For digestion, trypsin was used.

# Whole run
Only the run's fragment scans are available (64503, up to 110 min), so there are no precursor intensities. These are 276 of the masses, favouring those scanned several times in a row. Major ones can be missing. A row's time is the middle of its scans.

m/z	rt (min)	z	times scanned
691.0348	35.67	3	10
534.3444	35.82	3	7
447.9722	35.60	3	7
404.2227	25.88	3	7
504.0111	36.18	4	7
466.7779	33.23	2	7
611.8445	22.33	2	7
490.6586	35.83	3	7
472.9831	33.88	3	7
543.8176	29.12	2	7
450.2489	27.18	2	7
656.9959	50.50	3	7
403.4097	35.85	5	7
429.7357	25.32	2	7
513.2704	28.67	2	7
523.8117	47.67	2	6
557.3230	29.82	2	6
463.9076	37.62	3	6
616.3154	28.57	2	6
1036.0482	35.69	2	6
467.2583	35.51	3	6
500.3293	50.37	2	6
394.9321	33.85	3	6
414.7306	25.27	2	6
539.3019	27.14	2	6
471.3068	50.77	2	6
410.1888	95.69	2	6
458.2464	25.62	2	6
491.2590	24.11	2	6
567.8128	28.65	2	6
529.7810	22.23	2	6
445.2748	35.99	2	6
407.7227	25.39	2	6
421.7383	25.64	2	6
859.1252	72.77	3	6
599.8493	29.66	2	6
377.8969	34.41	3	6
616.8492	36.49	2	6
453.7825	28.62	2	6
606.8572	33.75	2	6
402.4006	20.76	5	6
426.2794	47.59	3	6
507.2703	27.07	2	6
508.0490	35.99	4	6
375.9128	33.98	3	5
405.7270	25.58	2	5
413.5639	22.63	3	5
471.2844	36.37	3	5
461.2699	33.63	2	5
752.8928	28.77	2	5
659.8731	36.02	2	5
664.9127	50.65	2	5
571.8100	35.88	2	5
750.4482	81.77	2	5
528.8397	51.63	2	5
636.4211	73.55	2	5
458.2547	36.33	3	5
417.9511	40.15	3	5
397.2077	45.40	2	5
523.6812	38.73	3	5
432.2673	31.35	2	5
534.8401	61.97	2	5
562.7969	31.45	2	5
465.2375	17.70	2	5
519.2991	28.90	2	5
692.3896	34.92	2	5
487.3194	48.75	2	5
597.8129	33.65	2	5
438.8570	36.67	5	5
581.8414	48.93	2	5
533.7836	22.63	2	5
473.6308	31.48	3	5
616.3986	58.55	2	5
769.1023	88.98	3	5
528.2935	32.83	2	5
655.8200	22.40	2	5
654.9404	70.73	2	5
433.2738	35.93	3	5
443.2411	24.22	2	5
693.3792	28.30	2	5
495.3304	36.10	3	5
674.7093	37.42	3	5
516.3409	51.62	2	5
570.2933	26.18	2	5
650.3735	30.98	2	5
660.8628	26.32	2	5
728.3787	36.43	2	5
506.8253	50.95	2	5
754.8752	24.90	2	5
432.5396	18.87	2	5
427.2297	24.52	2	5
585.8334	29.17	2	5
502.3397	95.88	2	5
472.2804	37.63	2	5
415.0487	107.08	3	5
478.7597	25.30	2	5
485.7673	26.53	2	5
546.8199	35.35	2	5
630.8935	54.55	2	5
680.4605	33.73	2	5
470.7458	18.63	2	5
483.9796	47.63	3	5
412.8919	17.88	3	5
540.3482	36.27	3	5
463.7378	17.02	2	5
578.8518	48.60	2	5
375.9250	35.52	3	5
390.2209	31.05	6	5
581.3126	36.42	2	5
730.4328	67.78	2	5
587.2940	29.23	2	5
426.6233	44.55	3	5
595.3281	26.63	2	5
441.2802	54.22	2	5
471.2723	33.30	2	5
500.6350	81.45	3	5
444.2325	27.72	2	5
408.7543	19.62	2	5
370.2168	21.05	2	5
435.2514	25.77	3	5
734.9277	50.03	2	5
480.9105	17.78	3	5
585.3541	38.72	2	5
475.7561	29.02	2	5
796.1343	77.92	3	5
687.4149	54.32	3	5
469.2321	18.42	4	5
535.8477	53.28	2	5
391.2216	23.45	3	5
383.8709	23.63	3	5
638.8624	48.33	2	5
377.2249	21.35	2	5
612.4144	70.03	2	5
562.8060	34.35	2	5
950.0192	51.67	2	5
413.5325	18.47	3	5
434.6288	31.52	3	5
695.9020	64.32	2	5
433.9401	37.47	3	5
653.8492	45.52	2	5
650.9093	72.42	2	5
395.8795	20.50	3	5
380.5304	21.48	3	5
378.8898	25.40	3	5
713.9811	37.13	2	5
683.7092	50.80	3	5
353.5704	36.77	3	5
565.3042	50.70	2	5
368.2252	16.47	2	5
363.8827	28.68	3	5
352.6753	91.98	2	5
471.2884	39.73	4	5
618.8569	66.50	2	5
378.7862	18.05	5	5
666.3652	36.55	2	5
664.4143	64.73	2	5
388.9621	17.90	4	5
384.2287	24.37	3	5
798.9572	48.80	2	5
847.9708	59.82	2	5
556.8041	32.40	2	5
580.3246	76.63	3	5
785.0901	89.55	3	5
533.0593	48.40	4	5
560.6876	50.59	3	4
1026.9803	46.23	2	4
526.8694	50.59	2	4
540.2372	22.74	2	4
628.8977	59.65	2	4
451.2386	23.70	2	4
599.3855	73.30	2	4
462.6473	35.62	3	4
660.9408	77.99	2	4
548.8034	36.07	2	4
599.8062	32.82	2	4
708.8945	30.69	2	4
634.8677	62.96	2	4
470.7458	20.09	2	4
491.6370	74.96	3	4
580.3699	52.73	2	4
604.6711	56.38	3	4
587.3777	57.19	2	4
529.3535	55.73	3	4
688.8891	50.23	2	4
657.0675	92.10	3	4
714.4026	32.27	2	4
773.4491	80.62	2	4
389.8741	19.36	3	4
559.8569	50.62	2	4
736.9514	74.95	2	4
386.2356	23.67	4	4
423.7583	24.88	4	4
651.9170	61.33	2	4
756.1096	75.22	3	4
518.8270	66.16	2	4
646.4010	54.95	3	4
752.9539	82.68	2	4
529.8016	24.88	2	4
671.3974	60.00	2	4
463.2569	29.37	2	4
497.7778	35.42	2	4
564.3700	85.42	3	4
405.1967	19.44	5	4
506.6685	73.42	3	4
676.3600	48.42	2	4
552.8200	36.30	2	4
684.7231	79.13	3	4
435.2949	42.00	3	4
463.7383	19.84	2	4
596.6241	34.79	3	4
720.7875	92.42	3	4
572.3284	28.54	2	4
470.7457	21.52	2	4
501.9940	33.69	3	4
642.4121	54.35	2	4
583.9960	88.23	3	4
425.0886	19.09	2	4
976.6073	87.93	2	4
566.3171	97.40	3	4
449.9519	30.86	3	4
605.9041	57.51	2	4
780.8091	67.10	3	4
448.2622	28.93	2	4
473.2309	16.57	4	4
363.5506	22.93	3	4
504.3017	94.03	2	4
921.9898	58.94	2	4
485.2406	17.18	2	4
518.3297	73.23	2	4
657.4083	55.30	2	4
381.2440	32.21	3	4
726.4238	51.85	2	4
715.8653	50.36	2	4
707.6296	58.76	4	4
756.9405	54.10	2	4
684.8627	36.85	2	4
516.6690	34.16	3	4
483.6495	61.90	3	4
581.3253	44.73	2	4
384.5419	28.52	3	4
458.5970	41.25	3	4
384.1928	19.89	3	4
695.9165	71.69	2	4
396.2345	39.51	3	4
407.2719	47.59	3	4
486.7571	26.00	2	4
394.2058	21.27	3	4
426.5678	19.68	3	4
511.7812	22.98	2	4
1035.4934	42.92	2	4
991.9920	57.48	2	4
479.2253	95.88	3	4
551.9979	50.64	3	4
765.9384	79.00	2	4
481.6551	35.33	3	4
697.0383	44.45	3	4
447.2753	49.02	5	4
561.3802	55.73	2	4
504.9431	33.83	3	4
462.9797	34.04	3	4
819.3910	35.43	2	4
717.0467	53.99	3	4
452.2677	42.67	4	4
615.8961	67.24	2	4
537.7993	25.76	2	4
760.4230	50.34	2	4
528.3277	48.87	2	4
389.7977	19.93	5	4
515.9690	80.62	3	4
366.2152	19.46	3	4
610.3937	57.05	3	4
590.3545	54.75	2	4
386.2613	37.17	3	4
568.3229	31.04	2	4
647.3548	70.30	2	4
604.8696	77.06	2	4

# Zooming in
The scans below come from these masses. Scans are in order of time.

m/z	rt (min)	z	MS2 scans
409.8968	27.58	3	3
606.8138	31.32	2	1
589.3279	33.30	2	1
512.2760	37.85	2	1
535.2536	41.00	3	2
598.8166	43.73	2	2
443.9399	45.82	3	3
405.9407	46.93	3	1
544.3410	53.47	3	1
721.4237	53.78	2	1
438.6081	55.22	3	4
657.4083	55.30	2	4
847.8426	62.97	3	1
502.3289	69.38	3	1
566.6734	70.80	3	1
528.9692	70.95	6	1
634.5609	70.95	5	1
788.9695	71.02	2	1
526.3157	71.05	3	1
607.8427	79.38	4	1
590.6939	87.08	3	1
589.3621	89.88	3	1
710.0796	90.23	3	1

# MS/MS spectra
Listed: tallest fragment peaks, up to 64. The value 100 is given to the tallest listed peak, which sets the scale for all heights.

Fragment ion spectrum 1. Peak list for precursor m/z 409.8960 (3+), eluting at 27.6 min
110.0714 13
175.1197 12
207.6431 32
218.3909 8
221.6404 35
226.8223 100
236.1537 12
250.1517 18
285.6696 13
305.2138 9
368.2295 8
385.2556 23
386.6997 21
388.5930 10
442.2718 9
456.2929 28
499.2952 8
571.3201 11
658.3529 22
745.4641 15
Leading candidate: [TMTpro]-HGASDAPLR, secure
What each peak is:
175.1197,y1
385.2556,y3
456.2929,y4
571.3201,y5
658.3529,y6
442.2718,b1
221.6404,b1²⁺
499.2952,b2
250.1517,b2²⁺
285.6696,b3²⁺
386.6997,b5²⁺
368.2295,y3-NH3
110.0714,imm(H)
305.2138,intact tag

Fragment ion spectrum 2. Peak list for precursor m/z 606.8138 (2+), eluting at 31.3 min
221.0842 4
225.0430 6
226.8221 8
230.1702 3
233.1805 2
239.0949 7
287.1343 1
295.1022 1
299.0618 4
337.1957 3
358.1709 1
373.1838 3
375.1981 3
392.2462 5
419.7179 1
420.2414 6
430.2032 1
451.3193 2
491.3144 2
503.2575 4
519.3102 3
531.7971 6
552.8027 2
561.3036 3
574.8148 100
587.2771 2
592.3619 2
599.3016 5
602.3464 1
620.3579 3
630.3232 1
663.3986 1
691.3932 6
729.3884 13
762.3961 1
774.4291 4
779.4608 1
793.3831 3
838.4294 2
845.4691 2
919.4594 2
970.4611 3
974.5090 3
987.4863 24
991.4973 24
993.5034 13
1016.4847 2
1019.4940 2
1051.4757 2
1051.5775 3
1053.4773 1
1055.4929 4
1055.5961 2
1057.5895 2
Leading candidate: [TMTpro]-DVTAM[Oxidation]AER, probable
What each peak is:
375.1981,y3
793.3831,y7
420.2414,b1
519.3102,b2
620.3579,b3
691.3932,b4
838.4294,b5
287.1343,y2-NH3
358.1709,y3-NH3
630.3232,y6-CH4SO
729.3884,y7-CH4SO
602.3464,b3-H2O
774.4291,b5-CH4SO
845.4691,b6-CH4SO
974.5090,b7-CH4SO
392.2462,a1
491.3144,a2
592.3619,a3
663.3986,a4
574.8148,precursor-CH4SO²⁺

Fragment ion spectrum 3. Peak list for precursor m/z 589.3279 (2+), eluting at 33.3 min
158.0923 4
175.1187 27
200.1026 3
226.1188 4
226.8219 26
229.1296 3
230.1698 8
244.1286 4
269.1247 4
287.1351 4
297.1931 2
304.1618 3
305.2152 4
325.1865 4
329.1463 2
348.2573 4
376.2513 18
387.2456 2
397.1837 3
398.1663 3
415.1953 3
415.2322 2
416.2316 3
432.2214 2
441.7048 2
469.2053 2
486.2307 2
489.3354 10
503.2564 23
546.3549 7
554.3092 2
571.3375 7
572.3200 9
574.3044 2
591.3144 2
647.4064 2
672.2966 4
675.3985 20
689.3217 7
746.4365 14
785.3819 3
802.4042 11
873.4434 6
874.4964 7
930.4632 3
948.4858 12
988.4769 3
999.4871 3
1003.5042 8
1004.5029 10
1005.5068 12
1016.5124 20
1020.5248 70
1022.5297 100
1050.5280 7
Leading candidate: [TMTpro]-AIGEAQER, secure
What each peak is:
175.1187,y1
304.1618,y2
432.2214,y3
503.2564,y4
689.3217,y6
802.4042,y7
376.2513,b1
489.3354,b2
546.3549,b3
675.3985,b4
746.4365,b5
874.4964,b6
158.0923,y1-NH3
287.1351,y2-NH3
415.1953,y3-NH3
486.2307,y4-NH3
672.2966,y6-NH3
785.3819,y7-NH3
348.2573,a1
647.4064,a4
329.1463,internal EAQ
305.2152,intact tag

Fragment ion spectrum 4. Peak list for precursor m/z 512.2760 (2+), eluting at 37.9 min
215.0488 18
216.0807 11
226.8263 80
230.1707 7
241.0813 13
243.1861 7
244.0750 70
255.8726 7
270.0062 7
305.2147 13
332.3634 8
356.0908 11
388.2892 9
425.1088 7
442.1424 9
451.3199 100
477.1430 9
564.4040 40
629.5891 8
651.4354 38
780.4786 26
Leading candidate: no reliable match

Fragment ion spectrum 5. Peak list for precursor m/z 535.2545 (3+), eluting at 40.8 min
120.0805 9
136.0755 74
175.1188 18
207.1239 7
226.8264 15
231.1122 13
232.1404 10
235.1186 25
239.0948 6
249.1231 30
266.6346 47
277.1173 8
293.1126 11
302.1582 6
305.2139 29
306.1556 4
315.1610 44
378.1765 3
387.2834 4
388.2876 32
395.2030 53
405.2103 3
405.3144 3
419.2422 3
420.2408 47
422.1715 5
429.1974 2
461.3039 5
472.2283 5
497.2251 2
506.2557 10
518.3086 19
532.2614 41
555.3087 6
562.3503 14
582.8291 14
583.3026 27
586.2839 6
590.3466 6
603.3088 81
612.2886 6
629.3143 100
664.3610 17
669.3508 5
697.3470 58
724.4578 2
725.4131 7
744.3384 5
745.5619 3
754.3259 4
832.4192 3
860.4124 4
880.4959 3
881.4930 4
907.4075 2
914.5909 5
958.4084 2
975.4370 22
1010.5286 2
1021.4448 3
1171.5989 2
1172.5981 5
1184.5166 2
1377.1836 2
Leading candidate: [TMTpro]-DYNYDPHYGR, secure
What each peak is:
175.1188,y1
232.1404,y2
395.2030,y3
532.2614,y4
266.6346,y4²⁺
629.3143,y5
315.1610,y5²⁺
744.3384,y6
907.4075,y7
1021.4448,y8
1184.5166,y9
420.2408,b1
583.3026,b2
697.3470,b3
860.4124,b4
975.4370,b5
378.1765,y3-NH3
612.2886,y5-NH3
958.4084,b5-NH3
555.3087,a2
669.3508,a3
832.4192,a4
207.1239,internal PH-CO
235.1186,internal PH
136.0755,imm(Y)
305.2139,intact tag

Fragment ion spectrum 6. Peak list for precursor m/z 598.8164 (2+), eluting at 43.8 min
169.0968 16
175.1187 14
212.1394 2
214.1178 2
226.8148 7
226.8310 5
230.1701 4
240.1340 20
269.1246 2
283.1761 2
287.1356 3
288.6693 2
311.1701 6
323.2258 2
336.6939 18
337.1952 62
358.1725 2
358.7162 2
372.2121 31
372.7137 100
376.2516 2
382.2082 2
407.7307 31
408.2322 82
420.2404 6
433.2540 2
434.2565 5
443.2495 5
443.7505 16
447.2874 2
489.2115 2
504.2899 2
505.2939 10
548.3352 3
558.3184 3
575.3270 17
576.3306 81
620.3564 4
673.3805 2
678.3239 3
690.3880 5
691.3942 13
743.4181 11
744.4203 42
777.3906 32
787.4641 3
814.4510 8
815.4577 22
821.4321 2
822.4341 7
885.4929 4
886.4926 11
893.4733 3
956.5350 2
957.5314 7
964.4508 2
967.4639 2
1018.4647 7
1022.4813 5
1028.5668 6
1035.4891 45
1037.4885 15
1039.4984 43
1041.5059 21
Relative to scan 2, the neutral mass is about 15.99 Da lighter. Shared peaks include that scan's b1, b3 and b4. Shifted by that mass: that scan's b5 to 822.4341, y7 to 777.3906.
Leading candidate: [TMTpro]-DVTAMAER, probable
What each peak is:
175.1187,y1
678.3239,y6
777.3906,y7
420.2404,b1
620.3564,b3
691.3942,b4
822.4341,b5
893.4733,b6
287.1356,y2-NH3
358.1725,y3-NH3
489.2115,y4-NH3
673.3805,b4-H2O

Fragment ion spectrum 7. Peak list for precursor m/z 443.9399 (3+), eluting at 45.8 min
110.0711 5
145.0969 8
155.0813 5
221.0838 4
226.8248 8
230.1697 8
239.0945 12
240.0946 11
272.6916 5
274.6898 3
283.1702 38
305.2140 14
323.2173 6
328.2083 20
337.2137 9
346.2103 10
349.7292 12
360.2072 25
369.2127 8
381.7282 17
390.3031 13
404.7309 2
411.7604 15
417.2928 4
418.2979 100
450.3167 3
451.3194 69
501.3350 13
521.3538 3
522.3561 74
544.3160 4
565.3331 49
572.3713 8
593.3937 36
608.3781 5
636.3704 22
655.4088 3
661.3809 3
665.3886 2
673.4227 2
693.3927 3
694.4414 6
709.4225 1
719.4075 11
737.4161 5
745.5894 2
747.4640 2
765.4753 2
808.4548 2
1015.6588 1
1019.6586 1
Leading candidate: [TMTpro]-IM[Oxidation]ATAAK[TMTpro], secure
What each peak is:
451.3194,y1
522.3561,y2
593.3937,y3
694.4414,y4
765.4753,y5
418.2979,b1
565.3331,b2
636.3704,b3
737.4161,b4
808.4548,b5
747.4640,y5-H2O
501.3350,b2-CH4SO
572.3713,b3-CH4SO
673.4227,b4-CH4SO
719.4075,b4-H2O
390.3031,a1
608.3781,a3
709.4225,a4
305.2140,intact tag

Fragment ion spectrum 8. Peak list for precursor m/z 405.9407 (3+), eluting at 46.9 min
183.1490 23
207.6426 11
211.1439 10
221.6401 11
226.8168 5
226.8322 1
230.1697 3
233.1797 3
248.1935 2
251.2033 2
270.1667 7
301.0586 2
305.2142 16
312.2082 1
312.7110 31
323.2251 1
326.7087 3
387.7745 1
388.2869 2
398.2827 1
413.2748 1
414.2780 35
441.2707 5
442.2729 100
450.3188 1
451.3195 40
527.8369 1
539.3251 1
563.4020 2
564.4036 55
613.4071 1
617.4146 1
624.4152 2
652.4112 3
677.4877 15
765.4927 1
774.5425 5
Leading candidate: none found

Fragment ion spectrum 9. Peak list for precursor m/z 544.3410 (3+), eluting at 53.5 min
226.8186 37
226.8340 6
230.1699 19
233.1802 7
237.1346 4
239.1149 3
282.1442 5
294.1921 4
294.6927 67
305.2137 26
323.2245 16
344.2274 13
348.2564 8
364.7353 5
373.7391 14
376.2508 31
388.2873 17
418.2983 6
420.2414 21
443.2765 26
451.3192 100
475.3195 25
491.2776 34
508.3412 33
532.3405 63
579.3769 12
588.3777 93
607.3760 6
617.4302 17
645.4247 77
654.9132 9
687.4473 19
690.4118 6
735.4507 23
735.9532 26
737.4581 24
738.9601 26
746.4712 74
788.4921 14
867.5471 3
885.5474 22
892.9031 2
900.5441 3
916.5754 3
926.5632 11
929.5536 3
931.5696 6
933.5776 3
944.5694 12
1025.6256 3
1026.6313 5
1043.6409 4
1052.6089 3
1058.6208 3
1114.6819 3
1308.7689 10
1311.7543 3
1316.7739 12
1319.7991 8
Leading candidate: [TMTpro]-AVGLTPTVHK[TMTpro], secure
What each peak is:
451.3192,y1
588.3777,y2
294.6927,y2²⁺
687.4473,y3
344.2274,y3²⁺
788.4921,y4
885.5474,y5
443.2765,y5²⁺
376.2508,b1
475.3195,b2
532.3405,b3
645.4247,b4
746.4712,b5
944.5694,b7
1043.6409,b8
926.5632,b7-H2O
1025.6256,b8-H2O
348.2564,a1
617.4302,a4
916.5754,a7
237.1346,internal VH
305.2137,intact tag

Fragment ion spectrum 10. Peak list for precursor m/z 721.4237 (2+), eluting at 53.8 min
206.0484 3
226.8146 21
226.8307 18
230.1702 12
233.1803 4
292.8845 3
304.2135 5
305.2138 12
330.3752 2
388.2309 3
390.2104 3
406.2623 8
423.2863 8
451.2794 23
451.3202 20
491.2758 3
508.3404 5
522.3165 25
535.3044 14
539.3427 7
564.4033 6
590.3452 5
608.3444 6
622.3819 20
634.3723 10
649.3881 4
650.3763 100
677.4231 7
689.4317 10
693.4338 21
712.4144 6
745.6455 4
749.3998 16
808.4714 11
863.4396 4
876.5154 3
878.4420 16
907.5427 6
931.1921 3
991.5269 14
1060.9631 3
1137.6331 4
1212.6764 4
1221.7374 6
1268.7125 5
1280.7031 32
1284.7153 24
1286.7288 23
Leading candidate: [TMTpro]-TEVDELK[TMTpro], secure
What each peak is:
451.3202,y1
564.4033,y2
808.4714,y4
907.5427,y5
406.2623,b1
535.3044,b2
634.3723,b3
749.3998,b4
878.4420,b5
991.5269,b6
712.4144,precursor-H2O²⁺
305.2138,intact tag

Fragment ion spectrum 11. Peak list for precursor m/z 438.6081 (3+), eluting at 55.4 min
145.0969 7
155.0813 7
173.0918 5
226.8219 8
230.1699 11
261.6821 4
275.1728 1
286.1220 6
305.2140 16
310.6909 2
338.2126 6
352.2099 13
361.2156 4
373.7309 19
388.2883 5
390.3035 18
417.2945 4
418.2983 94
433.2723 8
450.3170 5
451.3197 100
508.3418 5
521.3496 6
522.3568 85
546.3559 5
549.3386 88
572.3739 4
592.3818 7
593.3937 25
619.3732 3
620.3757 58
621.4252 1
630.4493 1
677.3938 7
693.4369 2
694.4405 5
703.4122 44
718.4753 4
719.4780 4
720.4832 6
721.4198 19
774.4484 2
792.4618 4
Compared with scan 7, this peptide measures about 16.00 Da lighter. Shared peaks include that scan's b1, y1, y2, y3 and y4. Shifted by that mass: scan 7's b2 to 549.3386, b3 to 620.3757, b4 to 721.4198, b5 to 792.4618.
Leading candidate: [TMTpro]-IMATAAK[TMTpro], secure
What each peak is:
451.3197,y1
522.3568,y2
261.6821,y2²⁺
593.3937,y3
694.4405,y4
418.2983,b1
549.3386,b2
620.3757,b3
721.4198,b4
792.4618,b5
703.4122,b4-H2O
774.4484,b5-H2O
390.3035,a1
592.3818,a3
145.0969,internal AT-CO
155.0813,internal AT-H2O
173.0918,internal AT
305.2140,intact tag

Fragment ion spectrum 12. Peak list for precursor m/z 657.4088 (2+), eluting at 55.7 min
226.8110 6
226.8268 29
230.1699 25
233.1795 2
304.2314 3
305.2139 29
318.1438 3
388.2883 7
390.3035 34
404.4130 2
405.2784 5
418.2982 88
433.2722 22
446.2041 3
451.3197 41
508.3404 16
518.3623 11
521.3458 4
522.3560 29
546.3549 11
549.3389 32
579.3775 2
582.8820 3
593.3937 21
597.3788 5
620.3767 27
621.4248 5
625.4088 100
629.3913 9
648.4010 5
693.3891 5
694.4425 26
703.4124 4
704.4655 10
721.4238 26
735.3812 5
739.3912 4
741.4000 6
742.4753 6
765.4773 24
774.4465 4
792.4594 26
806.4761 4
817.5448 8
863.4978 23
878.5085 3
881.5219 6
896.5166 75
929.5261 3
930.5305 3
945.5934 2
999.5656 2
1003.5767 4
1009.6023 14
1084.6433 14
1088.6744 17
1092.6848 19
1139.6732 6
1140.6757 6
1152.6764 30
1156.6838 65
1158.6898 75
Same neutral mass as scan 11, in a different charge state and at about the same time. Shared peaks include that scan's b2, b3, b4, b5, y1, y2, y3 and y4.
Leading candidate: [TMTpro]-IMATAAK[TMTpro], secure
What each peak is:
451.3197,y1
522.3560,y2
593.3937,y3
694.4425,y4
765.4773,y5
896.5166,y6
418.2982,b1
549.3389,b2
620.3767,b3
721.4238,b4
792.4594,b5
863.4978,b6
878.5085,y6-H2O
703.4124,b4-H2O
774.4465,b5-H2O
390.3035,a1
521.3458,a2
648.4010,precursor-H2O²⁺
305.2139,intact tag

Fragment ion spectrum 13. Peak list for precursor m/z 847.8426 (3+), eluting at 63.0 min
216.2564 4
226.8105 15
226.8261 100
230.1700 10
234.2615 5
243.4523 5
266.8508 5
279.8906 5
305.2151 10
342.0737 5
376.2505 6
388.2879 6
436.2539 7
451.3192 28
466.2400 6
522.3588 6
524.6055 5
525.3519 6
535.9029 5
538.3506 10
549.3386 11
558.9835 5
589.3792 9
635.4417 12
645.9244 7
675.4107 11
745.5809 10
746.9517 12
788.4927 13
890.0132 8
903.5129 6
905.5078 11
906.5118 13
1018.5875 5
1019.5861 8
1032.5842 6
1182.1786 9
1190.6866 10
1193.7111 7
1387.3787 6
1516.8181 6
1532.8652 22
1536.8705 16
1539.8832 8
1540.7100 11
Leading candidate: [TMTpro]-AK[TMTpro]LQGALSDTQGQLAK[TMTpro], secure
What each peak is:
451.3192,y1
522.3588,y2
635.4417,y3
376.2505,b1
525.3519,b4²⁺
589.3792,b6²⁺
645.9244,b7²⁺
746.9517,b9²⁺
890.0132,b12²⁺
305.2151,intact tag

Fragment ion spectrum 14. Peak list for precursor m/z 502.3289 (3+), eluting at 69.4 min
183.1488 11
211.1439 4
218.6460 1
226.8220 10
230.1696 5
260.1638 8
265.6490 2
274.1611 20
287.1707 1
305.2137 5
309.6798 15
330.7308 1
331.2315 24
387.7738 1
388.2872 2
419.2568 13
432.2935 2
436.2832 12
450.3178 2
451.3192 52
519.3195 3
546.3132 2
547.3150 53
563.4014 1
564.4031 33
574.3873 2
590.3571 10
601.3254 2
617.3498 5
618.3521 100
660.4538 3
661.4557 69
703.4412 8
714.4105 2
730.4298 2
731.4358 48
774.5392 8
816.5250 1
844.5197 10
Leading candidate: [TMTpro]-NQAILPLK[TMTpro], secure
What each peak is:
451.3192,y1
564.4031,y2
661.4557,y3
331.2315,y3²⁺
774.5392,y4
387.7738,y4²⁺
419.2568,b1
547.3150,b2
618.3521,b3
731.4358,b4
844.5197,b5
601.3254,b3-NH3
714.4105,b4-NH3
519.3195,a2
590.3571,a3
703.4412,a4
816.5250,a5
183.1488,internal LP-CO
211.1439,internal LP
305.2137,intact tag

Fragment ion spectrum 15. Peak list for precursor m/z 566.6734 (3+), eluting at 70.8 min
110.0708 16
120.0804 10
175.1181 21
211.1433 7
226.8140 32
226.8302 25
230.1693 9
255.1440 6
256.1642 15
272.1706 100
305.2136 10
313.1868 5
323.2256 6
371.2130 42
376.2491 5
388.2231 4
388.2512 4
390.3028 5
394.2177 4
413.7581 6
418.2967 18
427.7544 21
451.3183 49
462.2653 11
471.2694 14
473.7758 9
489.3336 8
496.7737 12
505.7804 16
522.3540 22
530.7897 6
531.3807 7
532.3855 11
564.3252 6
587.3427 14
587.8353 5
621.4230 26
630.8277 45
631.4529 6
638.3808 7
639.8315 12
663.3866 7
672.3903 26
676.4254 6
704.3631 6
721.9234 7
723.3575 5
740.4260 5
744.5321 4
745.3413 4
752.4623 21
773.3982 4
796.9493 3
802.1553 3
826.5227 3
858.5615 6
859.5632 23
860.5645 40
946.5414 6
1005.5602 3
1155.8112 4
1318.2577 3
Leading candidate: VGVVGIGGLGHMGIK[TMTpro], secure
What each peak is:
451.3183,y1
621.4230,y3
587.3427,y9²⁺
672.3903,y11²⁺
721.9234,y12²⁺
256.1642,b3
752.4623,b9
946.5414,b11
473.7758,b11²⁺
313.1868,internal GVVG
110.0708,imm(H)
305.2136,intact tag

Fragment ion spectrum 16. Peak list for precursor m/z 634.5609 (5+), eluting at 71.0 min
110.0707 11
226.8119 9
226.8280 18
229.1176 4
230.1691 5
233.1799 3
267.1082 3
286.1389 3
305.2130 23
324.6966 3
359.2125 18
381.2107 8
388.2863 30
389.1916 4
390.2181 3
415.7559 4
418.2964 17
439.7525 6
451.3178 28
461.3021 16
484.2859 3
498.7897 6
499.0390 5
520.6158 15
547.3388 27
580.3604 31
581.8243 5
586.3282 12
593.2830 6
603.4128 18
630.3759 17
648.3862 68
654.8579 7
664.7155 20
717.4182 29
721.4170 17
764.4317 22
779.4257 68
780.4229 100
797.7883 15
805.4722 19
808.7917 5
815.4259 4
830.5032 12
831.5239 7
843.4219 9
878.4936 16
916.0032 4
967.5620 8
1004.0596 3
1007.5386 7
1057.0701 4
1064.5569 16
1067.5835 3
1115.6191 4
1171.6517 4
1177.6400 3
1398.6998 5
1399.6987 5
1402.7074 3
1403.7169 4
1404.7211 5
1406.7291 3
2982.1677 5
Leading candidate: [TMTpro]-IETMVEGIK[TMTpro]PGPHGFHIHEK[TMTpro], secure
What each peak is:
451.3178,y1
580.3604,y2
717.4182,y3
359.2125,y3²⁺
830.5032,y4
415.7559,y4²⁺
967.5620,y5
484.2859,y5²⁺
1171.6517,y7
586.3282,y7²⁺
654.8579,y8²⁺
780.4229,y11²⁺
520.6158,y11³⁺
664.7155,y12³⁺
721.4170,y14³⁺
764.4317,y15³⁺
418.2964,b1
547.3388,b2
648.3862,b3
779.4257,b4
878.4936,b5
1007.5386,b6
1064.5569,b7
1177.6400,b8
805.4722,b9²⁺
630.3759,b3-H2O
229.1176,internal VE
267.1082,internal HE
286.1389,internal VEG
389.1916,internal PGPH
593.2830,internal PGPHGF
603.4128,internal GIK[TMTpro]
110.0707,imm(H)
305.2130,intact tag

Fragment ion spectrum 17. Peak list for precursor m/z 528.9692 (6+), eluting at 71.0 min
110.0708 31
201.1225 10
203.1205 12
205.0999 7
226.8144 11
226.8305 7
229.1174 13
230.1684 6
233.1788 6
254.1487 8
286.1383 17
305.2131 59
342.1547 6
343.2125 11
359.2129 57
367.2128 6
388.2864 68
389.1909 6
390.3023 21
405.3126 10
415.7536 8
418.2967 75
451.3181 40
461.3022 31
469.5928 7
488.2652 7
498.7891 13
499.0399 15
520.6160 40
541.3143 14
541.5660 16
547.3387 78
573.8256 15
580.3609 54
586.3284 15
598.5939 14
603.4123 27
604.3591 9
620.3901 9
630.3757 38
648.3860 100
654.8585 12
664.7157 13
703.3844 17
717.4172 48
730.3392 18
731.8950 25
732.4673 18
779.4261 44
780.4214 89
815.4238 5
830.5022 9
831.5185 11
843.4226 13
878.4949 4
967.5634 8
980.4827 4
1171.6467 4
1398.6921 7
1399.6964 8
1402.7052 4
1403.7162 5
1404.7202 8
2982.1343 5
Same neutral mass as scan 16, in a different charge state and at about the same time. The peaks in common include scan 16's y4²⁺, y5, y7, y7²⁺, y8²⁺, y11²⁺, y11³⁺ and y12³⁺.
Leading candidate: [TMTpro]-IETMVEGIK[TMTpro]PGPHGFHIHEK[TMTpro], secure
What each peak is:
451.3181,y1
580.3609,y2
717.4172,y3
359.2129,y3²⁺
830.5022,y4
415.7536,y4²⁺
967.5634,y5
1171.6467,y7
586.3284,y7²⁺
654.8585,y8²⁺
703.3844,y9²⁺
731.8950,y10²⁺
488.2652,y10³⁺
780.4214,y11²⁺
520.6160,y11³⁺
664.7157,y12³⁺
418.2967,b1
547.3387,b2
648.3860,b3
779.4261,b4
878.4949,b5
630.3757,b3-H2O
390.3023,a1
620.3901,a3
201.1225,internal VE-CO
229.1174,internal VE
286.1383,internal VEG
342.1547,internal HGF
389.1909,internal PGPH
603.4123,internal GIK[TMTpro]
110.0708,imm(H)
305.2131,intact tag

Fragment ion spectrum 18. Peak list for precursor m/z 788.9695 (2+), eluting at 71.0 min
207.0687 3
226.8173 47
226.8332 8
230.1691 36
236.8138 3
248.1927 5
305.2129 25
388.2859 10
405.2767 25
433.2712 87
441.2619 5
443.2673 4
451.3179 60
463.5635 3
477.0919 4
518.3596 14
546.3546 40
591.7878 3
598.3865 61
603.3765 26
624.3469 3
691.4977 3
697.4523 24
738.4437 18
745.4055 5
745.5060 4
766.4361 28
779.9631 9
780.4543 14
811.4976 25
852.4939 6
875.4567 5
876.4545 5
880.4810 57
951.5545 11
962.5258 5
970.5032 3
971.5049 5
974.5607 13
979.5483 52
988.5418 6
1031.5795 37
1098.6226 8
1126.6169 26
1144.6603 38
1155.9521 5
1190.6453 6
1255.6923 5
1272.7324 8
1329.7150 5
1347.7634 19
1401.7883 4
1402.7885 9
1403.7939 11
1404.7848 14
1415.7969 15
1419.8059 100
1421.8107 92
Leading candidate: [TMTpro]-QLGYNVFK[TMTpro], secure
What each peak is:
451.3179,y1
598.3865,y2
697.4523,y3
811.4976,y4
974.5607,y5
1031.5795,y6
1144.6603,y7
433.2712,b1
546.3546,b2
603.3765,b3
766.4361,b4
880.4810,b5
979.5483,b6
1126.6169,b7
962.5258,b6-NH3
405.2767,a1
518.3596,a2
738.4437,a4
951.5545,a6
1098.6226,a7
779.9631,precursor-H2O²⁺
780.4543,precursor-NH3²⁺
305.2129,intact tag

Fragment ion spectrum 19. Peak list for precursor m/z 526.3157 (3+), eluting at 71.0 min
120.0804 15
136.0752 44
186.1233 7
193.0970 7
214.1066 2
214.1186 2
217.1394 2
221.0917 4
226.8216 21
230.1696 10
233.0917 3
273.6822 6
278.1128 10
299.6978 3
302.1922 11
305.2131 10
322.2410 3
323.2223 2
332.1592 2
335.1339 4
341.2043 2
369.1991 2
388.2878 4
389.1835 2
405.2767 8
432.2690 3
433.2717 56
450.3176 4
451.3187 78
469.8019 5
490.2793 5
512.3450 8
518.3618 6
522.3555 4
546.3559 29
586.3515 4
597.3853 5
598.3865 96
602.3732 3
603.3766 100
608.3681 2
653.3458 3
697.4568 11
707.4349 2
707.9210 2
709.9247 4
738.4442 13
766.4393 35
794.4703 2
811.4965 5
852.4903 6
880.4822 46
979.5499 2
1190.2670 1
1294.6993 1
The same neutral mass as scan 18, at another charge and at about the same time. The peaks in common include scan 18's b3, b4, b5, b6, y1, y2, y3 and y4.
Leading candidate: [TMTpro]-QLGYNVFK[TMTpro], secure
What each peak is:
451.3187,y1
598.3865,y2
299.6978,y2²⁺
697.4568,y3
811.4965,y4
433.2717,b1
546.3559,b2
603.3766,b3
766.4393,b4
880.4822,b5
979.5499,b6
794.4703,y4-NH3
586.3515,b3-NH3
405.2767,a1
518.3618,a2
738.4442,a4
852.4903,a5
186.1233,internal NV-CO
193.0970,internal GY-CO
214.1186,internal NV
221.0917,internal GY
278.1128,internal YN
335.1339,internal GYN
120.0804,imm(F)
136.0752,imm(Y)
305.2131,intact tag

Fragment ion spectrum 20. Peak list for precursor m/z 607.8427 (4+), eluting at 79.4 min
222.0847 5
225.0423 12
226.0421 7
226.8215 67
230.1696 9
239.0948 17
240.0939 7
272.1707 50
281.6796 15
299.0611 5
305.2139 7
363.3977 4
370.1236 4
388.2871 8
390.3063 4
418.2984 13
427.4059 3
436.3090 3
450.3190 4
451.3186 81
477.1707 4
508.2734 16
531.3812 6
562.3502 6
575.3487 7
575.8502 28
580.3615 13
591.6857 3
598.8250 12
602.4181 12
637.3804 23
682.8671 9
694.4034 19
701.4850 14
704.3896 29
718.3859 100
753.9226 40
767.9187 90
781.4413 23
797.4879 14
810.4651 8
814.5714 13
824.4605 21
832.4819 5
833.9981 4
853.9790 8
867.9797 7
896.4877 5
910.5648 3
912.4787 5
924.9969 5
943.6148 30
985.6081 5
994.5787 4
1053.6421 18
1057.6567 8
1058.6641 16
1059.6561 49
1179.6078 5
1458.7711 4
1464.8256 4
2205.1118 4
Leading candidate: [TMTpro]-MESFLQRPAAVLSGGEK[TMTpro], secure
What each peak is:
451.3186,y1
580.3615,y2
637.3804,y3
694.4034,y4
781.4413,y5
912.4787,b5
598.8250,b7²⁺
682.8671,b9²⁺
718.3859,b10²⁺
767.9187,b11²⁺
824.4605,b12²⁺
867.9797,b13²⁺
896.4877,b14²⁺
924.9969,b15²⁺
562.3502,y2-H2O
281.6796,y2-H2O²⁺
1179.6078,b7-NH3
305.2139,intact tag
Likely co-fragmented peptide: [TMTpro]-IIAVLEPR (2+, m/z 607.89): y2 272.1707, b2 531.3812, b3 602.4181, b4 701.4850, y7 797.4879, b5 814.5714, b6 943.6148

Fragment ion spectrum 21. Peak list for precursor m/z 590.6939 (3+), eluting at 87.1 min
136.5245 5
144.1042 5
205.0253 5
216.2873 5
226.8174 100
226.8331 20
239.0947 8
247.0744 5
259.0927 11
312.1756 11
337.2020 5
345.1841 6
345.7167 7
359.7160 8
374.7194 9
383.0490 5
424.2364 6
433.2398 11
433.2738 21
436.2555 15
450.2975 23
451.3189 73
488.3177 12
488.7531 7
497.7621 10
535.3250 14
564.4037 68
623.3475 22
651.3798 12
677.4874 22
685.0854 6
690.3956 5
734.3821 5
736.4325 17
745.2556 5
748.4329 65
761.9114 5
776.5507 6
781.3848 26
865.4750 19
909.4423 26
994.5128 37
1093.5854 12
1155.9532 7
Leading candidate: [TMTpro]-QW[Trp->Kynurenin]LEEVLLK[TMTpro], probable
What each peak is:
451.3189,y1
564.4037,y2
677.4874,y3
776.5507,y4
433.2738,b1
623.3475,b2
736.4325,b3
865.4750,b4
994.5128,b5
1093.5854,b6

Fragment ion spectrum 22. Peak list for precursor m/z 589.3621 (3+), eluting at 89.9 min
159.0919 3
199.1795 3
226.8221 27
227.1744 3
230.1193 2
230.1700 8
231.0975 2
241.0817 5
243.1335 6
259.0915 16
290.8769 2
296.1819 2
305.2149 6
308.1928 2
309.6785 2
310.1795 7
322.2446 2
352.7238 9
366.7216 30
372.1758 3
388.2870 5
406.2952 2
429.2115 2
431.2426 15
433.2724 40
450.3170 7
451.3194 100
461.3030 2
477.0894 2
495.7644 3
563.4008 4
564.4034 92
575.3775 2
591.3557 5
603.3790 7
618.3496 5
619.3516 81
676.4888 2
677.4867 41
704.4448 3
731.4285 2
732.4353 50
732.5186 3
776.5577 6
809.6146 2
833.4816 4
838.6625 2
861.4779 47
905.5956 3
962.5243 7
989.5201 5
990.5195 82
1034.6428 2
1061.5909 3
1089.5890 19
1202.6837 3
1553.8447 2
Against scan 21, this peptide measures about 4.00 Da lighter. Recurring here: that scan's b1, y1, y2, y3 and y4. Moved by the same mass: scan 21's b2 to 619.3516, b3 to 732.4353, b4 to 861.4779, b5 to 990.5195, b6 to 1089.5890.
Leading candidate: [TMTpro]-QWLEEVLLK[TMTpro], secure
What each peak is:
451.3194,y1
564.4034,y2
677.4867,y3
776.5577,y4
905.5956,y5
1034.6428,y6
433.2724,b1
619.3516,b2
732.4353,b3
861.4779,b4
990.5195,b5
1089.5890,b6
591.3557,a2
704.4448,a3
833.4816,a4
962.5243,a5
1061.5909,a6
199.1795,internal LL-CO
227.1744,internal LL
231.0975,internal EE-CO
241.0817,internal EE-H2O
243.1335,internal LE
259.0915,internal EE
372.1758,internal LEE
429.2115,internal WLE
159.0919,imm(W)
305.2149,intact tag

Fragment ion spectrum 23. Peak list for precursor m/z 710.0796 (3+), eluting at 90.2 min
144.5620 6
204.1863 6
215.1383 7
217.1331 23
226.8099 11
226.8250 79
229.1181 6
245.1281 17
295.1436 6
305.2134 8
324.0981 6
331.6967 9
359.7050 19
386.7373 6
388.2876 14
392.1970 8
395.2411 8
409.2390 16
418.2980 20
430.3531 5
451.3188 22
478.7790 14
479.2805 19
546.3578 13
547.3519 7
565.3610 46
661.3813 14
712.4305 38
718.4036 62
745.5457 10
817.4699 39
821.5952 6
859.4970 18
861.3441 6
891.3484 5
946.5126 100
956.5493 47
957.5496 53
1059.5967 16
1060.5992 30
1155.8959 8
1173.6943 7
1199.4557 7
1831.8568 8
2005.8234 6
Leading candidate: [TMTpro]-IQDGVEILPFFNK[TMTpro], secure
What each peak is:
451.3188,y1
565.3610,y2
712.4305,y3
859.4970,y4
956.5493,y5
478.7790,y5²⁺
418.2980,b1
546.3578,b2
661.3813,b3
718.4036,b4
817.4699,b5
946.5126,b6
1059.5967,b7
547.3519,y2-H2O
217.1331,internal PF-CO
229.1181,internal VE
245.1281,internal PF
295.1436,internal FF
392.1970,internal PFF
305.2134,intact tag
957.5496,y5 iso1

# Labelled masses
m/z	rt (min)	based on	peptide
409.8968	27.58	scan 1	[TMTpro]-HGASDAPLR
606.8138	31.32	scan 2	[TMTpro]-DVTAM[Oxidation]AER
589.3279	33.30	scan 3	[TMTpro]-AIGEAQER
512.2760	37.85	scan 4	unassigned
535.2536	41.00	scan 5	[TMTpro]-DYNYDPHYGR
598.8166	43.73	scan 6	[TMTpro]-DVTAMAER
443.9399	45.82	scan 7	[TMTpro]-IM[Oxidation]ATAAK[TMTpro]
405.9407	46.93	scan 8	unassigned
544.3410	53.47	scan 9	[TMTpro]-AVGLTPTVHK[TMTpro]
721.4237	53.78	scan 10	[TMTpro]-TEVDELK[TMTpro]
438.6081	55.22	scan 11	[TMTpro]-IMATAAK[TMTpro]
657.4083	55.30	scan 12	[TMTpro]-IMATAAK[TMTpro]
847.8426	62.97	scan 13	[TMTpro]-AK[TMTpro]LQGALSDTQGQLAK[TMTpro]
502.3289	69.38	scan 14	[TMTpro]-NQAILPLK[TMTpro]
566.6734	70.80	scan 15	VGVVGIGGLGHMGIK[TMTpro]
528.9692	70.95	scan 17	[TMTpro]-IETMVEGIK[TMTpro]PGPHGFHIHEK[TMTpro]
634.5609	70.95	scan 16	[TMTpro]-IETMVEGIK[TMTpro]PGPHGFHIHEK[TMTpro]
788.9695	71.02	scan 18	[TMTpro]-QLGYNVFK[TMTpro]
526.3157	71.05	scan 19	[TMTpro]-QLGYNVFK[TMTpro]
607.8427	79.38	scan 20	[TMTpro]-MESFLQRPAAVLSGGEK[TMTpro]
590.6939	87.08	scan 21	[TMTpro]-QW[Trp->Kynurenin]LEEVLLK[TMTpro]
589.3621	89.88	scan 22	[TMTpro]-QWLEEVLLK[TMTpro]
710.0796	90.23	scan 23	[TMTpro]-IQDGVEILPFFNK[TMTpro]